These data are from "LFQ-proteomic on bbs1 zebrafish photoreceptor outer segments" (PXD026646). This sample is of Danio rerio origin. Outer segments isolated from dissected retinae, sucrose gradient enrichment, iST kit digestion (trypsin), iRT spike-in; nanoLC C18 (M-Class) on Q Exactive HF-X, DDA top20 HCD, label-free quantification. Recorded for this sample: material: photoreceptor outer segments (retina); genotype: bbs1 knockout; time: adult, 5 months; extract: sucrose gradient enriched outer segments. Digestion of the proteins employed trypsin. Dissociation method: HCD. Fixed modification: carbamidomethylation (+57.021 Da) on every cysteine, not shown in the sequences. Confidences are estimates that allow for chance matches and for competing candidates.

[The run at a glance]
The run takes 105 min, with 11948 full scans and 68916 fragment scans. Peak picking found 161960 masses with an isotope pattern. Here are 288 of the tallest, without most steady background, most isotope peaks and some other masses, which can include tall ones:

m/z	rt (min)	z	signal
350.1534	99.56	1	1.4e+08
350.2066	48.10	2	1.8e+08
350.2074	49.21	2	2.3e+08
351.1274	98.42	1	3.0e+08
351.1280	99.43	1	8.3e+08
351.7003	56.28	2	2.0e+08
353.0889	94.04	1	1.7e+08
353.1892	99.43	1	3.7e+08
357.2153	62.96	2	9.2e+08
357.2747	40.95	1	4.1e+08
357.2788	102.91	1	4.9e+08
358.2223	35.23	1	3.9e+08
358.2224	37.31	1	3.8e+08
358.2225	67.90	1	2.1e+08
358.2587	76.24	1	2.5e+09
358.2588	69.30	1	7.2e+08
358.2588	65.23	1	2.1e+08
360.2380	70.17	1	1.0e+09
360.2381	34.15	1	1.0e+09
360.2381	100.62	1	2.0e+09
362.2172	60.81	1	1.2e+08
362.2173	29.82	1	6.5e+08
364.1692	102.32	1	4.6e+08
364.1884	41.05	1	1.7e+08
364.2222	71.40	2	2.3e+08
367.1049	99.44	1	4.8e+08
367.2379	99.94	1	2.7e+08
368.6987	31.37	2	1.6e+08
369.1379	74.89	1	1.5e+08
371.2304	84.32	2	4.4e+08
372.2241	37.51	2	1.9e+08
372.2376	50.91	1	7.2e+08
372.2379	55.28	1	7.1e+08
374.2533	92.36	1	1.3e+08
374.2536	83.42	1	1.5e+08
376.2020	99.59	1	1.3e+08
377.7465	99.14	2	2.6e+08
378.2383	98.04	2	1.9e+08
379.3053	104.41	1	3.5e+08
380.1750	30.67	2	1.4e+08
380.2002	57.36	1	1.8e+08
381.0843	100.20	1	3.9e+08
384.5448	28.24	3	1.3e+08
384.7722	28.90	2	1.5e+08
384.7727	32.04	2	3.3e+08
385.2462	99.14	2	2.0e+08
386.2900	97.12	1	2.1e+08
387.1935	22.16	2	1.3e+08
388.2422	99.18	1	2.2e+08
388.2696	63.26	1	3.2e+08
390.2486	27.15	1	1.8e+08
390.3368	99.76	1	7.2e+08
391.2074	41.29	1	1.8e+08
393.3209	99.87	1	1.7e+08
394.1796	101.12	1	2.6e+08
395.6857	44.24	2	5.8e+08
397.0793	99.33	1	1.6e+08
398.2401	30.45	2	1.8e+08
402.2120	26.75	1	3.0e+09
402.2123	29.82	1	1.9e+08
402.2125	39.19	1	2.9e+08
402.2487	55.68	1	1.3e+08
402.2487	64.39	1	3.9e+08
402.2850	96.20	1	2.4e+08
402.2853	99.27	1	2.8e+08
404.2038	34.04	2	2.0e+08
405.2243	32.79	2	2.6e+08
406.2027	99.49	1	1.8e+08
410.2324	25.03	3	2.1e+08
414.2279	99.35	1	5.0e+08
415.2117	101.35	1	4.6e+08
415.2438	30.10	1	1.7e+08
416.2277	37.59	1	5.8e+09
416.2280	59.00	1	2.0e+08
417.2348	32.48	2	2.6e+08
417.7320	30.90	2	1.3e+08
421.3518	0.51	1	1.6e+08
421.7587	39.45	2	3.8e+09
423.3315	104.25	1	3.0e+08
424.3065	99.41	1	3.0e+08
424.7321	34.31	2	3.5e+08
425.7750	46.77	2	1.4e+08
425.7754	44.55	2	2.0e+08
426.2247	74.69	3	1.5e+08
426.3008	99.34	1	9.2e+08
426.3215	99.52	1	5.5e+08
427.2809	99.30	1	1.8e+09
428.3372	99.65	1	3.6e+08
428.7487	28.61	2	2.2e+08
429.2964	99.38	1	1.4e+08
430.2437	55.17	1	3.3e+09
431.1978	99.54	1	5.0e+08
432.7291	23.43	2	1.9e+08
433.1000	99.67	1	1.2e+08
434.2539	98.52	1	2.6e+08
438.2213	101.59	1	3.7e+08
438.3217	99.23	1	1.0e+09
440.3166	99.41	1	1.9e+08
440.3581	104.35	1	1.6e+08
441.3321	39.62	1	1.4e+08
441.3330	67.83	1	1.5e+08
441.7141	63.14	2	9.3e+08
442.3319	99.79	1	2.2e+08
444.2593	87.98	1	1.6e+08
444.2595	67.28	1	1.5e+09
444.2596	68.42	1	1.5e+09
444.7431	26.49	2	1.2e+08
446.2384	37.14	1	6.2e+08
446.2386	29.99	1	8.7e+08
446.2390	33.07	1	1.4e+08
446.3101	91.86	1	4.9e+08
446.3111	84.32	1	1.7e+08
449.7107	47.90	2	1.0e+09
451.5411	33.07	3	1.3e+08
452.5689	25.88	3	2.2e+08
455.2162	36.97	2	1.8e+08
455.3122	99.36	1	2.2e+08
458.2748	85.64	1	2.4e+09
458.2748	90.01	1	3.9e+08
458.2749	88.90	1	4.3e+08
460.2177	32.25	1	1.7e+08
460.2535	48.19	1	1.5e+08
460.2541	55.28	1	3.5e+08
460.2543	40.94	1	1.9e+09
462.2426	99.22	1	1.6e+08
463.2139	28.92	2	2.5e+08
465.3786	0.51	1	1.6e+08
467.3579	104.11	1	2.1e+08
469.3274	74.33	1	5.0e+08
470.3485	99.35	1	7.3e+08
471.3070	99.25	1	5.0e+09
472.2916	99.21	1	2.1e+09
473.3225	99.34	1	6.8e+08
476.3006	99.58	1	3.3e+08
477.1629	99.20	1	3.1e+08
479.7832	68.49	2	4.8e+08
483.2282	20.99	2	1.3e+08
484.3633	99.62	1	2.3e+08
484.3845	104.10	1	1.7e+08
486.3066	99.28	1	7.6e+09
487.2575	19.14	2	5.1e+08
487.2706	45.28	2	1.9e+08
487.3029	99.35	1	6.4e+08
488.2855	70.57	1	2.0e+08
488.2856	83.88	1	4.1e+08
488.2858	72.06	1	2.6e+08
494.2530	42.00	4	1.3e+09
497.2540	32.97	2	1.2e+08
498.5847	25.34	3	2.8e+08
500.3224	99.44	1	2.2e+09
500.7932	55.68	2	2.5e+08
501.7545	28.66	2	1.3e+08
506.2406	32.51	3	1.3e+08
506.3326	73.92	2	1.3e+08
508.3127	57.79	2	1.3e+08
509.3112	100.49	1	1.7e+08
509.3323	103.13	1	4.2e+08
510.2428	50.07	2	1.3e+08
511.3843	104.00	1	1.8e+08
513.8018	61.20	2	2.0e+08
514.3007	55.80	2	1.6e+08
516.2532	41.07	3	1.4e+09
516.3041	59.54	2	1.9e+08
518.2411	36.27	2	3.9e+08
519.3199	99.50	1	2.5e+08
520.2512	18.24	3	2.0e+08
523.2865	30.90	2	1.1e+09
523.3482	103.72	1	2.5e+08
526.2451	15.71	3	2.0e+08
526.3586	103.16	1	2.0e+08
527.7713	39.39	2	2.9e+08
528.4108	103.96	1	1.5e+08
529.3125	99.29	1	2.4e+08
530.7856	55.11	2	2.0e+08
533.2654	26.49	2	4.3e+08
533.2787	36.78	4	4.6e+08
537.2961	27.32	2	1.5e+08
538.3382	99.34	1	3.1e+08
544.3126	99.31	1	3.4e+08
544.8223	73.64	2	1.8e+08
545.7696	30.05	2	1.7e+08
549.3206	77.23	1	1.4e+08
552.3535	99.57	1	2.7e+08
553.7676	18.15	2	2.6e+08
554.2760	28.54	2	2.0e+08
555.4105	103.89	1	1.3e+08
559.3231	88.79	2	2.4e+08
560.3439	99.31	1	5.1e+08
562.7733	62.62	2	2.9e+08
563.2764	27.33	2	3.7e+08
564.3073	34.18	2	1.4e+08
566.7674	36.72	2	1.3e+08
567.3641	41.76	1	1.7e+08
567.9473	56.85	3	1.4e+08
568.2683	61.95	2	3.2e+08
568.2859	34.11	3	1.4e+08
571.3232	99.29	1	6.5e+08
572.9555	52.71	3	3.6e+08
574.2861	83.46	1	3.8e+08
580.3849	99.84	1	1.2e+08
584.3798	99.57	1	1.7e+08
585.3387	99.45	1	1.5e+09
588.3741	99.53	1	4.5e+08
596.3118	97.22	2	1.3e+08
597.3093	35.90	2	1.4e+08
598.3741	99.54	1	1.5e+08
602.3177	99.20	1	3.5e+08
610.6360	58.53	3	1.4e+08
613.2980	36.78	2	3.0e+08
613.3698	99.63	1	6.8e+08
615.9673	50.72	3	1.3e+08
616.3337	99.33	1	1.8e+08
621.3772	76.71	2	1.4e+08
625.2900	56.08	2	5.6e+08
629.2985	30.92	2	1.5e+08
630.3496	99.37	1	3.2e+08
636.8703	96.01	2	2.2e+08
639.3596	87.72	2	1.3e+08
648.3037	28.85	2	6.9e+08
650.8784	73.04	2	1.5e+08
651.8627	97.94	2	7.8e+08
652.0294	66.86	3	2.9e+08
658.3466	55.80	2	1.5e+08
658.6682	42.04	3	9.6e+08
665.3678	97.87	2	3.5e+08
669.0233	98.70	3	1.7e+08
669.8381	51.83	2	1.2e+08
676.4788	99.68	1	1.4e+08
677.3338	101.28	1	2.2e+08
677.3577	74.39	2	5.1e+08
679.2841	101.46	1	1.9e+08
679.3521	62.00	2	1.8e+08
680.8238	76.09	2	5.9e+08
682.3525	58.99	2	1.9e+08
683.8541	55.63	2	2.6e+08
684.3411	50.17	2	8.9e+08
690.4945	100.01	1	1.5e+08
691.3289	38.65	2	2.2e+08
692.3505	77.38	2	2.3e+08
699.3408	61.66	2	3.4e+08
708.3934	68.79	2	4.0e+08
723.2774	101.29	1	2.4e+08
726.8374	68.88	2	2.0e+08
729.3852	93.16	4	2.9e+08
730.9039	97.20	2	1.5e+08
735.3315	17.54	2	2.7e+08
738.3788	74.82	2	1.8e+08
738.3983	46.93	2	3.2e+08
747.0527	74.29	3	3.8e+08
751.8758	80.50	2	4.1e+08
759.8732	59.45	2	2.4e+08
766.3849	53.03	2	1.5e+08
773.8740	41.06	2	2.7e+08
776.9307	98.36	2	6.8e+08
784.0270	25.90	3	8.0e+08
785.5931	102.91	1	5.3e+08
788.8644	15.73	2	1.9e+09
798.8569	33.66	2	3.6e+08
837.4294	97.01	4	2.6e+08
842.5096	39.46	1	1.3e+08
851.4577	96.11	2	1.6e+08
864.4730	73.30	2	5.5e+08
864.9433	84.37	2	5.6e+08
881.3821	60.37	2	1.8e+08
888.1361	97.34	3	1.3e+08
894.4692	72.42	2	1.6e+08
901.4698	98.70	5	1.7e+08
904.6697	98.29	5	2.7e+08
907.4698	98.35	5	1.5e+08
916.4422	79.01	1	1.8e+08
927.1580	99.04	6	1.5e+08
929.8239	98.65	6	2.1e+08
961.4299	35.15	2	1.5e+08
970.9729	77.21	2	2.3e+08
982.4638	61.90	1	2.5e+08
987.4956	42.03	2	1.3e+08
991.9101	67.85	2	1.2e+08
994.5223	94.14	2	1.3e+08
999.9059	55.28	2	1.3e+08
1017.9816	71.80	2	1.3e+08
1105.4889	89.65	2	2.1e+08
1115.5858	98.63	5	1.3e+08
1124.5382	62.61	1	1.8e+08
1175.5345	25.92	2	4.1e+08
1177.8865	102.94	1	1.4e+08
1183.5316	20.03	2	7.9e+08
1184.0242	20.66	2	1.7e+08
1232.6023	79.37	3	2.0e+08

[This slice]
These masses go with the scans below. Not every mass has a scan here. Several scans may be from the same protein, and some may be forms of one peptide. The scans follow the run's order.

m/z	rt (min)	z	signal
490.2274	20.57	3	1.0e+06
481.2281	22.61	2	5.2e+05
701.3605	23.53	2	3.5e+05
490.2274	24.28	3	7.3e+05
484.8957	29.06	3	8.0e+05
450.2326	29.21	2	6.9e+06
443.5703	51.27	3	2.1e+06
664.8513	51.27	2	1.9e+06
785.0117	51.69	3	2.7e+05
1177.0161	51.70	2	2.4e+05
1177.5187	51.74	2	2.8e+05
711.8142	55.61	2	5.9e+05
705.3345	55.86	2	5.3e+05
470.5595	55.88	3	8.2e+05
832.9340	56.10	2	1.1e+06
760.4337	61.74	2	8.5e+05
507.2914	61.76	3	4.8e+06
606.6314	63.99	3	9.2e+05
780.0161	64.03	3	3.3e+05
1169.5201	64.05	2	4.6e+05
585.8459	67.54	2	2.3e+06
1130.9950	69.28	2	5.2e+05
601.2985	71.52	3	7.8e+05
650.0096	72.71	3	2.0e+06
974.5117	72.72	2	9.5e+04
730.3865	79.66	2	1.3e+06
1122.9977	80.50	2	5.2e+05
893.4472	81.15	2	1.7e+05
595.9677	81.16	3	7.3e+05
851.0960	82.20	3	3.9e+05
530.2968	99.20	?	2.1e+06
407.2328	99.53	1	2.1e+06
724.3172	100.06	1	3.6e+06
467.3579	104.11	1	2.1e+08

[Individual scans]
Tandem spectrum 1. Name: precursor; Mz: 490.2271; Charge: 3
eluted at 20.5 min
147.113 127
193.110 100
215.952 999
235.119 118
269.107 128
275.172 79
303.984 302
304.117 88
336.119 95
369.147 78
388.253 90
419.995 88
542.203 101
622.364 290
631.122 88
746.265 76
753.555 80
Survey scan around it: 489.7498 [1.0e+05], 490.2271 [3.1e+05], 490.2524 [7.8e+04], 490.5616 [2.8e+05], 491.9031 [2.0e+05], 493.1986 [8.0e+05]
Assignments: y1 +K at 147.113; y2 +Q at 275.172; y3 +L at 388.253; y5 +PH at 622.364; b2 +HM at 269.107; b5 +ADS at 542.203; b7 +M[Oxidation]G at 746.265; b6-H2O(2+) at 336.119
First choice: HMADSM[Oxidation]GTPHLQK, 0.99

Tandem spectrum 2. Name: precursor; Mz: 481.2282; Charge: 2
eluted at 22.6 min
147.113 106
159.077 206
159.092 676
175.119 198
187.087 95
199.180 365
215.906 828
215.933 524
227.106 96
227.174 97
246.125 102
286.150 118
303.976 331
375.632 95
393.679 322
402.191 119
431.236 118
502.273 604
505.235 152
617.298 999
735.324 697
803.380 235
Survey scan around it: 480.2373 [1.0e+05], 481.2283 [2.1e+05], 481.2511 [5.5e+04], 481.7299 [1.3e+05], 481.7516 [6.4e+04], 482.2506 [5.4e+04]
Assignments: y1 +R at 175.119; y3 +QQ at 431.236; y4 +A at 502.273; y5 +D at 617.298; y6 +W at 803.380; y6(2+) at 402.191; b2 +AS at 159.077; y2-NH3 at 286.150; y6-NH3(2+) at 393.679; Imm-W at 159.092
First choice: ASWDAQQR, 0.99

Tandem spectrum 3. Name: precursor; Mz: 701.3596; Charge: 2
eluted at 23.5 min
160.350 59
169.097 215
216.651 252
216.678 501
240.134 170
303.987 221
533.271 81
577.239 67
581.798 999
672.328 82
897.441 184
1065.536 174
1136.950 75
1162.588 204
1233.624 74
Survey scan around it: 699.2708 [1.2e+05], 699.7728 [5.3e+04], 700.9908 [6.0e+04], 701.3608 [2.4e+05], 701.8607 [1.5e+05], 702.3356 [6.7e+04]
Assignments: y6 at 672.328; y8 +PQ at 897.441; y10 +PA at 1065.536; y10(2+) at 533.271; y11 +P at 1162.588; y11(2+) at 581.798; y12 +A at 1233.624; b2 +PA at 169.097; b3 +A at 240.134
First choice: PAAPPAPQPAQDNK, 0.90

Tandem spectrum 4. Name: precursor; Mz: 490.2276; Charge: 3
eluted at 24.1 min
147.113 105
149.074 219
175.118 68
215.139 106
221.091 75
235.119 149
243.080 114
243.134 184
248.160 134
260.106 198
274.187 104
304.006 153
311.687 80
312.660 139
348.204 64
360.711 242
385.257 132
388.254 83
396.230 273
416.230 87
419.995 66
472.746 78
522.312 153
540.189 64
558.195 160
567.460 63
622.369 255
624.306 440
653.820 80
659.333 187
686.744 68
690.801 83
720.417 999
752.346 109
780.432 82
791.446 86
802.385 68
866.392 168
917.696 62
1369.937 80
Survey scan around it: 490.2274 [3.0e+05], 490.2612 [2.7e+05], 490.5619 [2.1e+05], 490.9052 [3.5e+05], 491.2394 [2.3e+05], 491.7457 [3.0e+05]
Same precursor as scan 1, but 4 min later. A modification may sit on another residue here, which would move the fragments between the two sites. Recurring here: that scan's y1, y3 and y5.
Assignments: y1 +K at 147.113; y3 +LQ at 388.254; y5 +PH at 622.369; y5(2+) at 311.687; y7 +GT at 780.432; b5 at 558.195; b5-H2O at 540.189
First choice: HM[Oxidation]ADSMGTPHLQK, 0.90

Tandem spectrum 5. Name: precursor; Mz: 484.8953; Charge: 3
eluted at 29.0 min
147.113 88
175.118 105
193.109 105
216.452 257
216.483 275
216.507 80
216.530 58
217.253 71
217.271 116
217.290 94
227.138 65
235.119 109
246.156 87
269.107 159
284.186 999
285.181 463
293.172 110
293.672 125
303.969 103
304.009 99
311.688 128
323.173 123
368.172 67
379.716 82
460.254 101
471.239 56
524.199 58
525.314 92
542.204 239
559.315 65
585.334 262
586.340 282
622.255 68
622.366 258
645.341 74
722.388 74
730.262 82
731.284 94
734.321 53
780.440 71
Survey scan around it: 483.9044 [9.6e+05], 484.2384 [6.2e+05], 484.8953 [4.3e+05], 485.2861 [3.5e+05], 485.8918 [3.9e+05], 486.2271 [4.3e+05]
Against scan 1, the neutral mass is about 16.00 Da lighter. Recurring here: that scan's b2, b5, y1 and y5. Shifted by that mass: scan 1's b7 to 730.262.
Assignments: y1 +K at 147.113; y4 +HLQ at 525.314; y5 +P at 622.366; y5(2+) at 311.688; y7 +GT at 780.440; b2 +HM at 269.107; b5 +ADS at 542.204; b7 +MG at 730.262; b5-H2O at 524.199
First choice: HMADSMGTPHLQK, 0.99

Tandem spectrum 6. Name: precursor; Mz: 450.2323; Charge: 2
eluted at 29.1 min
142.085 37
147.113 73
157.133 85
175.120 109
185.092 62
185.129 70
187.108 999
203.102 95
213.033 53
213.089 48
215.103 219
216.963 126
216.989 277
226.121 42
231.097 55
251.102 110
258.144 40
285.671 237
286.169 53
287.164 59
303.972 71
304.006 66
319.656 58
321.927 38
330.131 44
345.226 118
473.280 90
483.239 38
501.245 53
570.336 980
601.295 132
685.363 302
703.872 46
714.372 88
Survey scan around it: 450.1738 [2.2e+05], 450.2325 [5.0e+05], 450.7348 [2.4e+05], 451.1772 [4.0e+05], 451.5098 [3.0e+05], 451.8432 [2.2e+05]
Assignments: y1 +R at 175.120; y3 +GL at 345.226; y4 +Q at 473.280; y5 +P at 570.336; y5(2+) at 285.671; y6 +D at 685.363; b2 +DV at 215.103; b3 +D at 330.131; a2 at 187.108; int. DP-CO at 185.092; int. DP at 213.089
First choice: DVDPQGLR, 0.99

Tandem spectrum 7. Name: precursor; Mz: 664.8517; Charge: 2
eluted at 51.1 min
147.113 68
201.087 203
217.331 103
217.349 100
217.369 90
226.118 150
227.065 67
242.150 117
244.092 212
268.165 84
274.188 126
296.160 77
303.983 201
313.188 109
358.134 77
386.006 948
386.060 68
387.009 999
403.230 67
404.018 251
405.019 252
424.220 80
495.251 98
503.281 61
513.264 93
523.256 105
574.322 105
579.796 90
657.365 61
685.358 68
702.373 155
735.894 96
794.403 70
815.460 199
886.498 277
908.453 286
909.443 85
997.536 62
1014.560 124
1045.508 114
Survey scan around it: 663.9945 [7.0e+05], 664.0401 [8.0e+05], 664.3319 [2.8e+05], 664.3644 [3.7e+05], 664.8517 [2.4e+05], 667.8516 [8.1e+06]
Assignments: y2 +VR at 274.188; y3 +E at 403.230; y6 +IYD at 794.403; y7 +N at 908.453; y8 +H at 1045.508; y8(2+) at 523.256; y9(2+) +L at 579.796; b8-NH3 at 909.443
First choice: AVLHNIYDEVR, 0.90
Looks chimeric with: EAIQAIQAEVQK/2 at m/z 664.36, with y1 at 147.113; b2 at 201.087; y4 at 503.281; b5 at 513.264; y5 at 574.322; y7 at 815.460; y8 at 886.498; y9 at 1014.560

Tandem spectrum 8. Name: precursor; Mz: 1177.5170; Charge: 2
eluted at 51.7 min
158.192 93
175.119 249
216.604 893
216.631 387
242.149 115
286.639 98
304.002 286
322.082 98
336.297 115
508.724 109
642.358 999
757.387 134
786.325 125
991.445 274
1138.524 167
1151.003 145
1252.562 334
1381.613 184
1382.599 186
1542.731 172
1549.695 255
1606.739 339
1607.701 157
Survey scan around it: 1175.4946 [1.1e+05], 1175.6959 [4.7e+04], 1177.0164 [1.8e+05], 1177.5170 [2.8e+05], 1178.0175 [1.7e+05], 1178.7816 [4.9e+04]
Assignments: y1 +R at 175.119; y5 at 642.358; y6 +D at 757.387; y8 +SM[Oxidation] at 991.445; y9 +F at 1138.524; y10 +N at 1252.562; y11 +E at 1381.613; y13 +PA at 1549.695; y14 +G at 1606.739; b3 +AAV at 242.149; b9-H2O at 786.325
First choice: AAVESDSSGPAENFSM[Oxidation]DPQLER at M+1, 0.90

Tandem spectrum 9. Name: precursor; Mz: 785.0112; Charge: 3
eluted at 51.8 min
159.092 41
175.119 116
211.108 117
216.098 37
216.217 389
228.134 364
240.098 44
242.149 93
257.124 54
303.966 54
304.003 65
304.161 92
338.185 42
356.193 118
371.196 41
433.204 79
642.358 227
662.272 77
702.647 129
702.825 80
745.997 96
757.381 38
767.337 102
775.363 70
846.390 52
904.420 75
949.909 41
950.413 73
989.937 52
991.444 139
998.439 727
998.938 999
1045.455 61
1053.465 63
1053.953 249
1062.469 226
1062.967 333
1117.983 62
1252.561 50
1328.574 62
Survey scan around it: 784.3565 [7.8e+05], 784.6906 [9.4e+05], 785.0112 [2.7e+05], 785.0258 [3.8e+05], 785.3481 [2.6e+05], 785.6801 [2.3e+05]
Assignments: y1 +R at 175.119; y2 +E at 304.161; y5 +PQL at 642.358; y6 +D at 757.381; y7 +M[Oxidation] at 904.420; y8 +S at 991.444; y10 +NF at 1252.561; b3 +AAV at 242.149; b4 +E at 371.196
First choice: AAVESDSSGPAENFSM[Oxidation]DPQLER, 0.90

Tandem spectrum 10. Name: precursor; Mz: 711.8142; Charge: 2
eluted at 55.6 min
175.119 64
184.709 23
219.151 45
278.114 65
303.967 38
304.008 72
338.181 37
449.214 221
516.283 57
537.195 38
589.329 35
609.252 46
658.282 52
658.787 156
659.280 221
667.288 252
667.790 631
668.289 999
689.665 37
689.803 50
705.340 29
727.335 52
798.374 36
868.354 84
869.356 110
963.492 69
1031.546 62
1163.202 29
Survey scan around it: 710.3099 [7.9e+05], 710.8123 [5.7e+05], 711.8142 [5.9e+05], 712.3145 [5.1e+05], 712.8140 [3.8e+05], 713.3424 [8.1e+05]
Assignments: no ion series assigned
First choice: unidentified

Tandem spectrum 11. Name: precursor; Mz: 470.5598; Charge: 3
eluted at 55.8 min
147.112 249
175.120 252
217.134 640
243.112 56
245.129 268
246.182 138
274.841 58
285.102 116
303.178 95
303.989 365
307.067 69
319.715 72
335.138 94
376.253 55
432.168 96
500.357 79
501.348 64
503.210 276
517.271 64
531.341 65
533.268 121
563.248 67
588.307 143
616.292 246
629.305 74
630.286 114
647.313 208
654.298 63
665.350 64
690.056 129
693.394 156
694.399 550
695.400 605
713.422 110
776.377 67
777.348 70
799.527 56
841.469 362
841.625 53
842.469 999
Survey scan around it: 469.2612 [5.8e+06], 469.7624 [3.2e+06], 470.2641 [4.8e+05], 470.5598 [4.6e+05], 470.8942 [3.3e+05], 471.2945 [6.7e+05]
Assignments: y1 +R at 175.120; y2 +Q at 303.178; y4 +TE at 533.268; y5 +N at 647.313; b2 +HM[Oxidation] at 285.102; b3 +F at 432.168; b4 +A at 503.210; b5 +I at 616.292; y5-H2O at 629.305; y5-NH3 at 630.286; y6-H2O at 776.377; y6-NH3 at 777.348
First choice: HM[Oxidation]FAIFNTEQR, 0.99

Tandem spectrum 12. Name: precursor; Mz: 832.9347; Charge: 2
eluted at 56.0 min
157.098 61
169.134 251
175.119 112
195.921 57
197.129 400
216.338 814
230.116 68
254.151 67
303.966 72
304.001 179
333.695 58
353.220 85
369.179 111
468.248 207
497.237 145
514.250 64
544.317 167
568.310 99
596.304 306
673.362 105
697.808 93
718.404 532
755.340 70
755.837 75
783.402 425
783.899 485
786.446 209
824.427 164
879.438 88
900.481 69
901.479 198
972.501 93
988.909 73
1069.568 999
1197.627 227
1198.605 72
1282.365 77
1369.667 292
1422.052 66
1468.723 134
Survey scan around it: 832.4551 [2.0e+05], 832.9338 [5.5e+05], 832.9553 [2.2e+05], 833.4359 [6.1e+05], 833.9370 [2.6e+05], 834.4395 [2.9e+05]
Assignments: y1 +R at 175.119; y4 +QQI at 544.317; y5 +E at 673.362; y6 +I at 786.446; y7 +D at 901.479; y8 +A at 972.501; y9 +P at 1069.568; y10 +Q at 1197.627; y12 +GD at 1369.667; y13 +V at 1468.723; y14(2+) +P at 783.402; b2 +VP at 197.129; b4 +VG at 353.220; b5 +D at 468.248; b6 +Q at 596.304; b9 +PAD at 879.438; a2 at 169.134; a6 at 568.310; p-NH3(2+) at 824.427; int. VG at 157.098; int. PVG at 254.151; int. PVGD at 369.179; int. PVGDQ at 497.237; y14(2+) isotope at 783.899
First choice: VPVGDQPADIEQQIR, 0.99

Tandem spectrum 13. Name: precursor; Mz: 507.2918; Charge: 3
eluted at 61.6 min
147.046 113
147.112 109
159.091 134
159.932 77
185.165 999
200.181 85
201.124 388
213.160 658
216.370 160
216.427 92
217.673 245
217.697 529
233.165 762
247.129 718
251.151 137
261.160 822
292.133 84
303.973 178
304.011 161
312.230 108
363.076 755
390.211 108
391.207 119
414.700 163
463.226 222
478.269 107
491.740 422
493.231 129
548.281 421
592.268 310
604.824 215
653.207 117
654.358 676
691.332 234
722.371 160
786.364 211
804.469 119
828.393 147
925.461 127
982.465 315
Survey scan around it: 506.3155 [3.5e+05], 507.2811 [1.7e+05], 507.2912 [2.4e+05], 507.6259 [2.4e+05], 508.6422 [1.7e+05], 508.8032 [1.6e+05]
Assignments: y3 +QSR at 390.211; y5 +SD at 592.268; y6 +V at 691.332; y7 +H at 828.393; y7(2+) at 414.700; y8 +P at 925.461; y8(2+) at 463.226; y9 +G at 982.465; y9(2+) at 491.740; y10(2+) +I at 548.281; y11(2+) +L at 604.824; y12(2+) +V at 654.358; b2 +LV at 213.160; b3 +V at 312.230; a2 at 185.165; int. GPHV at 391.207
First choice: LVVLIGPHVSDQSR, 0.99

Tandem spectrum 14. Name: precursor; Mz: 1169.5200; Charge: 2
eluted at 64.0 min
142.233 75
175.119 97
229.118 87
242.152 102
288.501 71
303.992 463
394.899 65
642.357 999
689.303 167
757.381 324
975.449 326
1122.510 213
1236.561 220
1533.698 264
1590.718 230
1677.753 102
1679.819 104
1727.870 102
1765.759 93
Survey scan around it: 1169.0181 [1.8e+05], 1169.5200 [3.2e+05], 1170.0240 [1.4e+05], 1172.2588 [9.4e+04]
Assignments: y1 +R at 175.119; y5 at 642.357; y6 +D at 757.381; y8 +SM at 975.449; y9 +F at 1122.510; y10 +N at 1236.561; y13 +PAE at 1533.698; y14 +G at 1590.718; y15 +S at 1677.753; b3 +AAV at 242.152; int. VE at 229.118
First choice: AAVESDSSGPAENFSMDPQLER at M+1, 0.90

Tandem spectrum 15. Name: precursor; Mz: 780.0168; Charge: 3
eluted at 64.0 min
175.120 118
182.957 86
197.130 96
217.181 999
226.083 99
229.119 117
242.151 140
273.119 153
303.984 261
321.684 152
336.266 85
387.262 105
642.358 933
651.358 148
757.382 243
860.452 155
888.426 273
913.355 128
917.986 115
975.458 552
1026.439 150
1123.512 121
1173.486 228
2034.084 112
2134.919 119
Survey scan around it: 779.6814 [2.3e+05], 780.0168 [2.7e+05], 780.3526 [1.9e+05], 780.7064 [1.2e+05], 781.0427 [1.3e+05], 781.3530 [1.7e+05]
Assignments: y1 +R at 175.120; y5 at 642.358; y5(2+) at 321.684; y6 +D at 757.382; y7 +M at 888.426; y8 +S at 975.458; b3 +AAV at 242.151; int. VE at 229.119
First choice: AAVESDSSGPAENFSMDPQLER at M+1, 0.90

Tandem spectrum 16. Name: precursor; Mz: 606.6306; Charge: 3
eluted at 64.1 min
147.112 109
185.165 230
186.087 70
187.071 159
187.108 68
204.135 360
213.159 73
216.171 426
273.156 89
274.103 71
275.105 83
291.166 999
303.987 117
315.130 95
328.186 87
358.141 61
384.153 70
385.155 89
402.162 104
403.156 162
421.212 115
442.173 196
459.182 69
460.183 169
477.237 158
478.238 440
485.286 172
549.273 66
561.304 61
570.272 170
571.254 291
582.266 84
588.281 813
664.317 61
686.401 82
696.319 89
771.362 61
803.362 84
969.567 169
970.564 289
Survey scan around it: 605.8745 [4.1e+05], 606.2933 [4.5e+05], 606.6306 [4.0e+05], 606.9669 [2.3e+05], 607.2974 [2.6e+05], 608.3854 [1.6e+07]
Assignments: y1 +K at 147.112; y11(2+) at 582.266; y13(2+) +LD at 696.319; y15(2+) +DV at 803.362; b2 +LV at 213.159; b3 +D at 328.186; y5-CH4SO at 561.304; y13-CH4SO(2+) at 664.317; y15-CH4SO(2+) at 771.362; b12-H2O(2+) at 588.281; a2 at 185.165; int. GDAA at 315.130
First choice: LVDVLDSGDAAHLAM[Oxidation]M[Oxidation]K, 0.90

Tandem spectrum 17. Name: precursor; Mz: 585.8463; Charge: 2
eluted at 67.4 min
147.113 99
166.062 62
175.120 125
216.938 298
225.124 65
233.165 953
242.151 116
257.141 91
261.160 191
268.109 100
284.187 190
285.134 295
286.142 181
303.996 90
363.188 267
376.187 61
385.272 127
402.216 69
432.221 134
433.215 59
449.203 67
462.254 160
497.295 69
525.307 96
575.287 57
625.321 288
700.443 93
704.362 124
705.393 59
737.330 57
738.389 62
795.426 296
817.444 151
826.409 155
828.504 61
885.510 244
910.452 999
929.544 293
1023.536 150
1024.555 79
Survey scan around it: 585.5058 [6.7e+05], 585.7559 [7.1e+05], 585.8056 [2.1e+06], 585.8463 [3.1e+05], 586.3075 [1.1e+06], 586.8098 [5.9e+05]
Assignments: y1 +R at 175.120; y6 at 700.443; y7 +Q at 828.504; y8 +T at 929.544; b2 +LQ at 242.151; b2-NH3 at 225.124
First choice: LQTQLLALDR, 0.90

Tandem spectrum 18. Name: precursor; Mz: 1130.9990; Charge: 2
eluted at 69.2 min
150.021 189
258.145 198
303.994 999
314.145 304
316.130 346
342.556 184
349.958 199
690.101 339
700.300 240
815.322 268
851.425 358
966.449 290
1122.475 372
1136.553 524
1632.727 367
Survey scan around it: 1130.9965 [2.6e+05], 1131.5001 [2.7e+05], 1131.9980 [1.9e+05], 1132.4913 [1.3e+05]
Assignments: y7 at 851.425; y8 +D at 966.449; y10 +GI at 1136.553; y14 at 1632.727; b2 +WE at 316.130; b6 at 700.300; b7 +D at 815.322; y2-NH3 at 258.145; p-NH3(2+) at 1122.475; int. QGQ at 314.145
First choice: WEQGQADYM[Oxidation]GIDSFDNIQK, 0.90

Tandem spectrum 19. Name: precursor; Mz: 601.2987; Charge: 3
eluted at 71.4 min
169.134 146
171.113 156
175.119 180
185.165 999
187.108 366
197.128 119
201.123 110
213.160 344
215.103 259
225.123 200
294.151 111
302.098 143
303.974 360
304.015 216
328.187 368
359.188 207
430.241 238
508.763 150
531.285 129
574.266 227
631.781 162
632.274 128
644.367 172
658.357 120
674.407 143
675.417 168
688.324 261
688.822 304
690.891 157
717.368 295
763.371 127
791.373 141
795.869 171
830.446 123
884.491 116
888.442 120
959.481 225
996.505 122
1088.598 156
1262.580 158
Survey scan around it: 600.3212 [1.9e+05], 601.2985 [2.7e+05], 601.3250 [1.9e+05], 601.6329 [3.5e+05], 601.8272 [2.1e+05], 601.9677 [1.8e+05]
Compared with scan 16, the neutral mass is about 16.00 Da lighter. The peaks in common include scan 16's b2 and b3. Shifted by that mass, divided by the ion's charge: scan 16's y11(2+) to 574.266, y13(2+) to 688.324.
Assignments: y2 +M[Oxidation]K at 294.151; y8 at 888.442; y11(2+) +SGD at 574.266; y12(2+) +D at 631.781; y13(2+) +L at 688.324; b2 +LV at 213.160; b3 +D at 328.187; a2 at 185.165; y13(2+) isotope at 688.822
First choice: LVDVLDSGDAAHLAMM[Oxidation]K, 0.80 / LVDVLDSGDAAHLAM[Oxidation]MK, 0.10

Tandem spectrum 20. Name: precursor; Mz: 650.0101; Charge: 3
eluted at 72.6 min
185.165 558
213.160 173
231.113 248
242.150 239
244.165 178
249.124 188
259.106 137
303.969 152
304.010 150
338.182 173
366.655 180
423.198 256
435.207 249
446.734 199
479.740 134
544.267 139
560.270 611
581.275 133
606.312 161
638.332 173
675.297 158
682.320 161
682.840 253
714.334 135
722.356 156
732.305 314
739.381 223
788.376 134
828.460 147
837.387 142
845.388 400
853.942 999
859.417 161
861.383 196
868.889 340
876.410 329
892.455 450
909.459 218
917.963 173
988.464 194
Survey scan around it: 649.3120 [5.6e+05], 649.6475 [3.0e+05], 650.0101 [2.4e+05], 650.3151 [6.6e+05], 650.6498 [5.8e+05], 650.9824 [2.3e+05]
Assignments: y2 +YR at 338.182; y11(2+) at 682.840; y12(2+) +L at 739.381; y14(2+) +TQ at 853.942; y15(2+) +Q at 917.963; b2 +LQ at 242.150; y15-NH3(2+) at 909.459
First choice: LQTQLLALDREAEEYR, 0.90
Looks chimeric with: HHNEVDLLEAIDPNDSK/3 at m/z 649.31, with b6 at 732.305; y7 at 788.376; b7 at 845.388; y8 at 859.417

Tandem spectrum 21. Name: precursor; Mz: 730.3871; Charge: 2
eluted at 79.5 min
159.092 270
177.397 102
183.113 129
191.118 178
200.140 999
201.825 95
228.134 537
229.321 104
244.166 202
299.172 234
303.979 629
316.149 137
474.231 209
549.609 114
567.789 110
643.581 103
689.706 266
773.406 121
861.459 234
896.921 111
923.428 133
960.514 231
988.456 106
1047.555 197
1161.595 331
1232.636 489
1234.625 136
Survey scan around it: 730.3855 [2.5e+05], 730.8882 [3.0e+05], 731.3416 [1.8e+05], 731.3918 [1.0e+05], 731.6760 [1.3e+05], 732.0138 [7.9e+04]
Assignments: y7 at 861.459; y8 +V at 960.514; y9 +S at 1047.555; y10 +N at 1161.595; y11 +A at 1232.636; b2 +NL at 228.134; b3 +A at 299.172; a2 at 200.140
First choice: NLANSVTEEILEK, 0.90

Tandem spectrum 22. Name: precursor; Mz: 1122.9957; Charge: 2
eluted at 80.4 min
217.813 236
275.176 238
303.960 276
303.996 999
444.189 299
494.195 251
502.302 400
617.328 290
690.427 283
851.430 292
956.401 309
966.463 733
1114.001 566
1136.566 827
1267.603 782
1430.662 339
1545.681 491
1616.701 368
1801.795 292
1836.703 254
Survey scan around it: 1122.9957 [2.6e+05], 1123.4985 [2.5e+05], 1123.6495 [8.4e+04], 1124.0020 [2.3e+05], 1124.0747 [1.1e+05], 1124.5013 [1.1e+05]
Compared with scan 18, the neutral mass is about 16.01 Da lighter. Recurring here: scan 18's y7, y8 and y10. Shifted by that mass: scan 18's y14 to 1616.701.
Assignments: y2 +QK at 275.176; y4 +NI at 502.302; y5 +D at 617.328; y7 +SF at 851.430; y8 +D at 966.463; y10 +GI at 1136.566; y11 +M at 1267.603; y12 +Y at 1430.662; y13 +D at 1545.681; y14 +A at 1616.701; y16 +GQ at 1801.795; b3 +WEQ at 444.189; p-H2O(2+) at 1114.001
First choice: WEQGQADYMGIDSFDNIQK, 0.99

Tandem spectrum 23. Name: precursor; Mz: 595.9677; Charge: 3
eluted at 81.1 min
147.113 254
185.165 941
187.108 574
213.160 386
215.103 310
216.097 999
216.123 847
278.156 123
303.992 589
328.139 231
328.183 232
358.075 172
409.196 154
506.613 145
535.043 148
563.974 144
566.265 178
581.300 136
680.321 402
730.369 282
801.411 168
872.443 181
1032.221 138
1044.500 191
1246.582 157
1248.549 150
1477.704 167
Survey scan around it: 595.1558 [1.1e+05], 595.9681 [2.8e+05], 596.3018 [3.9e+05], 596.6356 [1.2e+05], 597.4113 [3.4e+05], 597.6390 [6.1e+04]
Against scan 16, the neutral mass is about 31.99 Da lighter. The peaks in common include scan 16's b2, b3 and y1. Shifted by that mass, divided by the ion's charge: that scan's y11(2+) to 566.265, y13(2+) to 680.321.
Assignments: y1 +K at 147.113; y2 +M at 278.156; y3 +M at 409.196; y6 +HLA at 730.369; y7 +A at 801.411; y8 +A at 872.443; y10 +GD at 1044.500; y11(2+) +S at 566.265; y13(2+) +LD at 680.321; b2 +LV at 213.160; b3 +D at 328.183; a2 at 185.165; int. VD-CO at 187.108; int. VD at 215.103
First choice: LVDVLDSGDAAHLAMMK, 0.99

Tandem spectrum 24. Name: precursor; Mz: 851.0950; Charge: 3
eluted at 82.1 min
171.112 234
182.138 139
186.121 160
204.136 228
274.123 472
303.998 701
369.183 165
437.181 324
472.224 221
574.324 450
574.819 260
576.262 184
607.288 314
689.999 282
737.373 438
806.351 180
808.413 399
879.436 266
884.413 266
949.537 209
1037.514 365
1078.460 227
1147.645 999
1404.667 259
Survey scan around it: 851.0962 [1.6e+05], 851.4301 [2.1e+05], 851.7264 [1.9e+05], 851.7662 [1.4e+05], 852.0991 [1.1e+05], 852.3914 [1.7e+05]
Assignments: y2 +GK at 204.136; y9 at 949.537; y11 +PT at 1147.645; y11(2+) at 574.324; b5 at 472.224; b9 at 884.413; b14 at 1404.667
First choice: YGGPPPESVYTGAQPTVGTEIFVGK, 0.60 / something unlisted, 0.40

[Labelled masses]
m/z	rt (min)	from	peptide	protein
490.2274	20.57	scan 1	HMADSM[Oxidation]GTPHLQK	dnm3b
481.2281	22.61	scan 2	ASWDAQQR	septin7a
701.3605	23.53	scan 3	PAAPPAPQPAQDNK	sb:cb604
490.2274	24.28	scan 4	HM[Oxidation]ADSMGTPHLQK	dnm3b
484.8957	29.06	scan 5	HMADSMGTPHLQK	dnm3b
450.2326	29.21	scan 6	DVDPQGLR	dnm3b
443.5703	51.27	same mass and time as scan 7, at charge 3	AVLHNIYDEVR	gyg1b
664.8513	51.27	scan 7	AVLHNIYDEVR	gyg1b
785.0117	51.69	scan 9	AAVESDSSGPAENFSM[Oxidation]DPQLER	dnm3b
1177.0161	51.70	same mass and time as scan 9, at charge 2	AAVESDSSGPAENFSM[Oxidation]DPQLER	dnm3b
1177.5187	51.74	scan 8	AAVESDSSGPAENFSM[Oxidation]DPQLER at M+1	dnm3b
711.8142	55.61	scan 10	unlabelled	-
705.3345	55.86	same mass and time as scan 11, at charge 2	HM[Oxidation]FAIFNTEQR	dnm3b
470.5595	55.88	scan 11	HM[Oxidation]FAIFNTEQR	dnm3b
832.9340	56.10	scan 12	VPVGDQPADIEQQIR	dnm3b
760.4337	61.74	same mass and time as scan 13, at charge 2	LVVLIGPHVSDQSR	gyg1b
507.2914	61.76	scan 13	LVVLIGPHVSDQSR	gyg1b
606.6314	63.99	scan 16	LVDVLDSGDAAHLAM[Oxidation]M[Oxidation]K	gyg1b
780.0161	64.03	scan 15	AAVESDSSGPAENFSMDPQLER at M+1	dnm3b
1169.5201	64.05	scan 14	AAVESDSSGPAENFSMDPQLER at M+1	dnm3b
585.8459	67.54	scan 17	LQTQLLALDR	dnm3b
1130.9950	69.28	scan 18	WEQGQADYM[Oxidation]GIDSFDNIQK	gyg1b
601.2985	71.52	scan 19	LVDVLDSGDAAHLAMM[Oxidation]K (site uncertain)	gyg1b
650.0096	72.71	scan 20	LQTQLLALDREAEEYR	dnm3b
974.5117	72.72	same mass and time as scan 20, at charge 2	LQTQLLALDREAEEYR	dnm3b
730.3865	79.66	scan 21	NLANSVTEEILEK	syncrip
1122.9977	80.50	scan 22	WEQGQADYMGIDSFDNIQK	gyg1b
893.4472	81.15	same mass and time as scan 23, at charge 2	LVDVLDSGDAAHLAMMK	gyg1b
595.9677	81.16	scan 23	LVDVLDSGDAAHLAMMK	gyg1b
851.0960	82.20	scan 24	YGGPPPESVYTGAQPTVGTEIFVGK (uncertain)	syncrip, if the peptide is right
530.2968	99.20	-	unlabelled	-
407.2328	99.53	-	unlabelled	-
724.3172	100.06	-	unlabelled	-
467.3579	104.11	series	probably a PEG-type polymer or detergent, in a series with steps of C2H4O	-

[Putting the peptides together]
- Scans 1, 4, 5, 6, 8, 9, 11, 12, 14, 15, 17 and 20: 7 peptides of Dynamin-2 isoform X1 (dnm3b, A0AC58H7K5). These scans cover residues 143-157, 192-199, 267-279, 300-315, 583-593 and 629-650 of its 836 residues.
- Scans 7, 13, 16, 18, 19, 22 and 23: 4 peptides of glycogenin glucosyltransferase (gyg1b, Q6IQP1). These scans cover residues 36-77 and 296-314 of its 321 residues.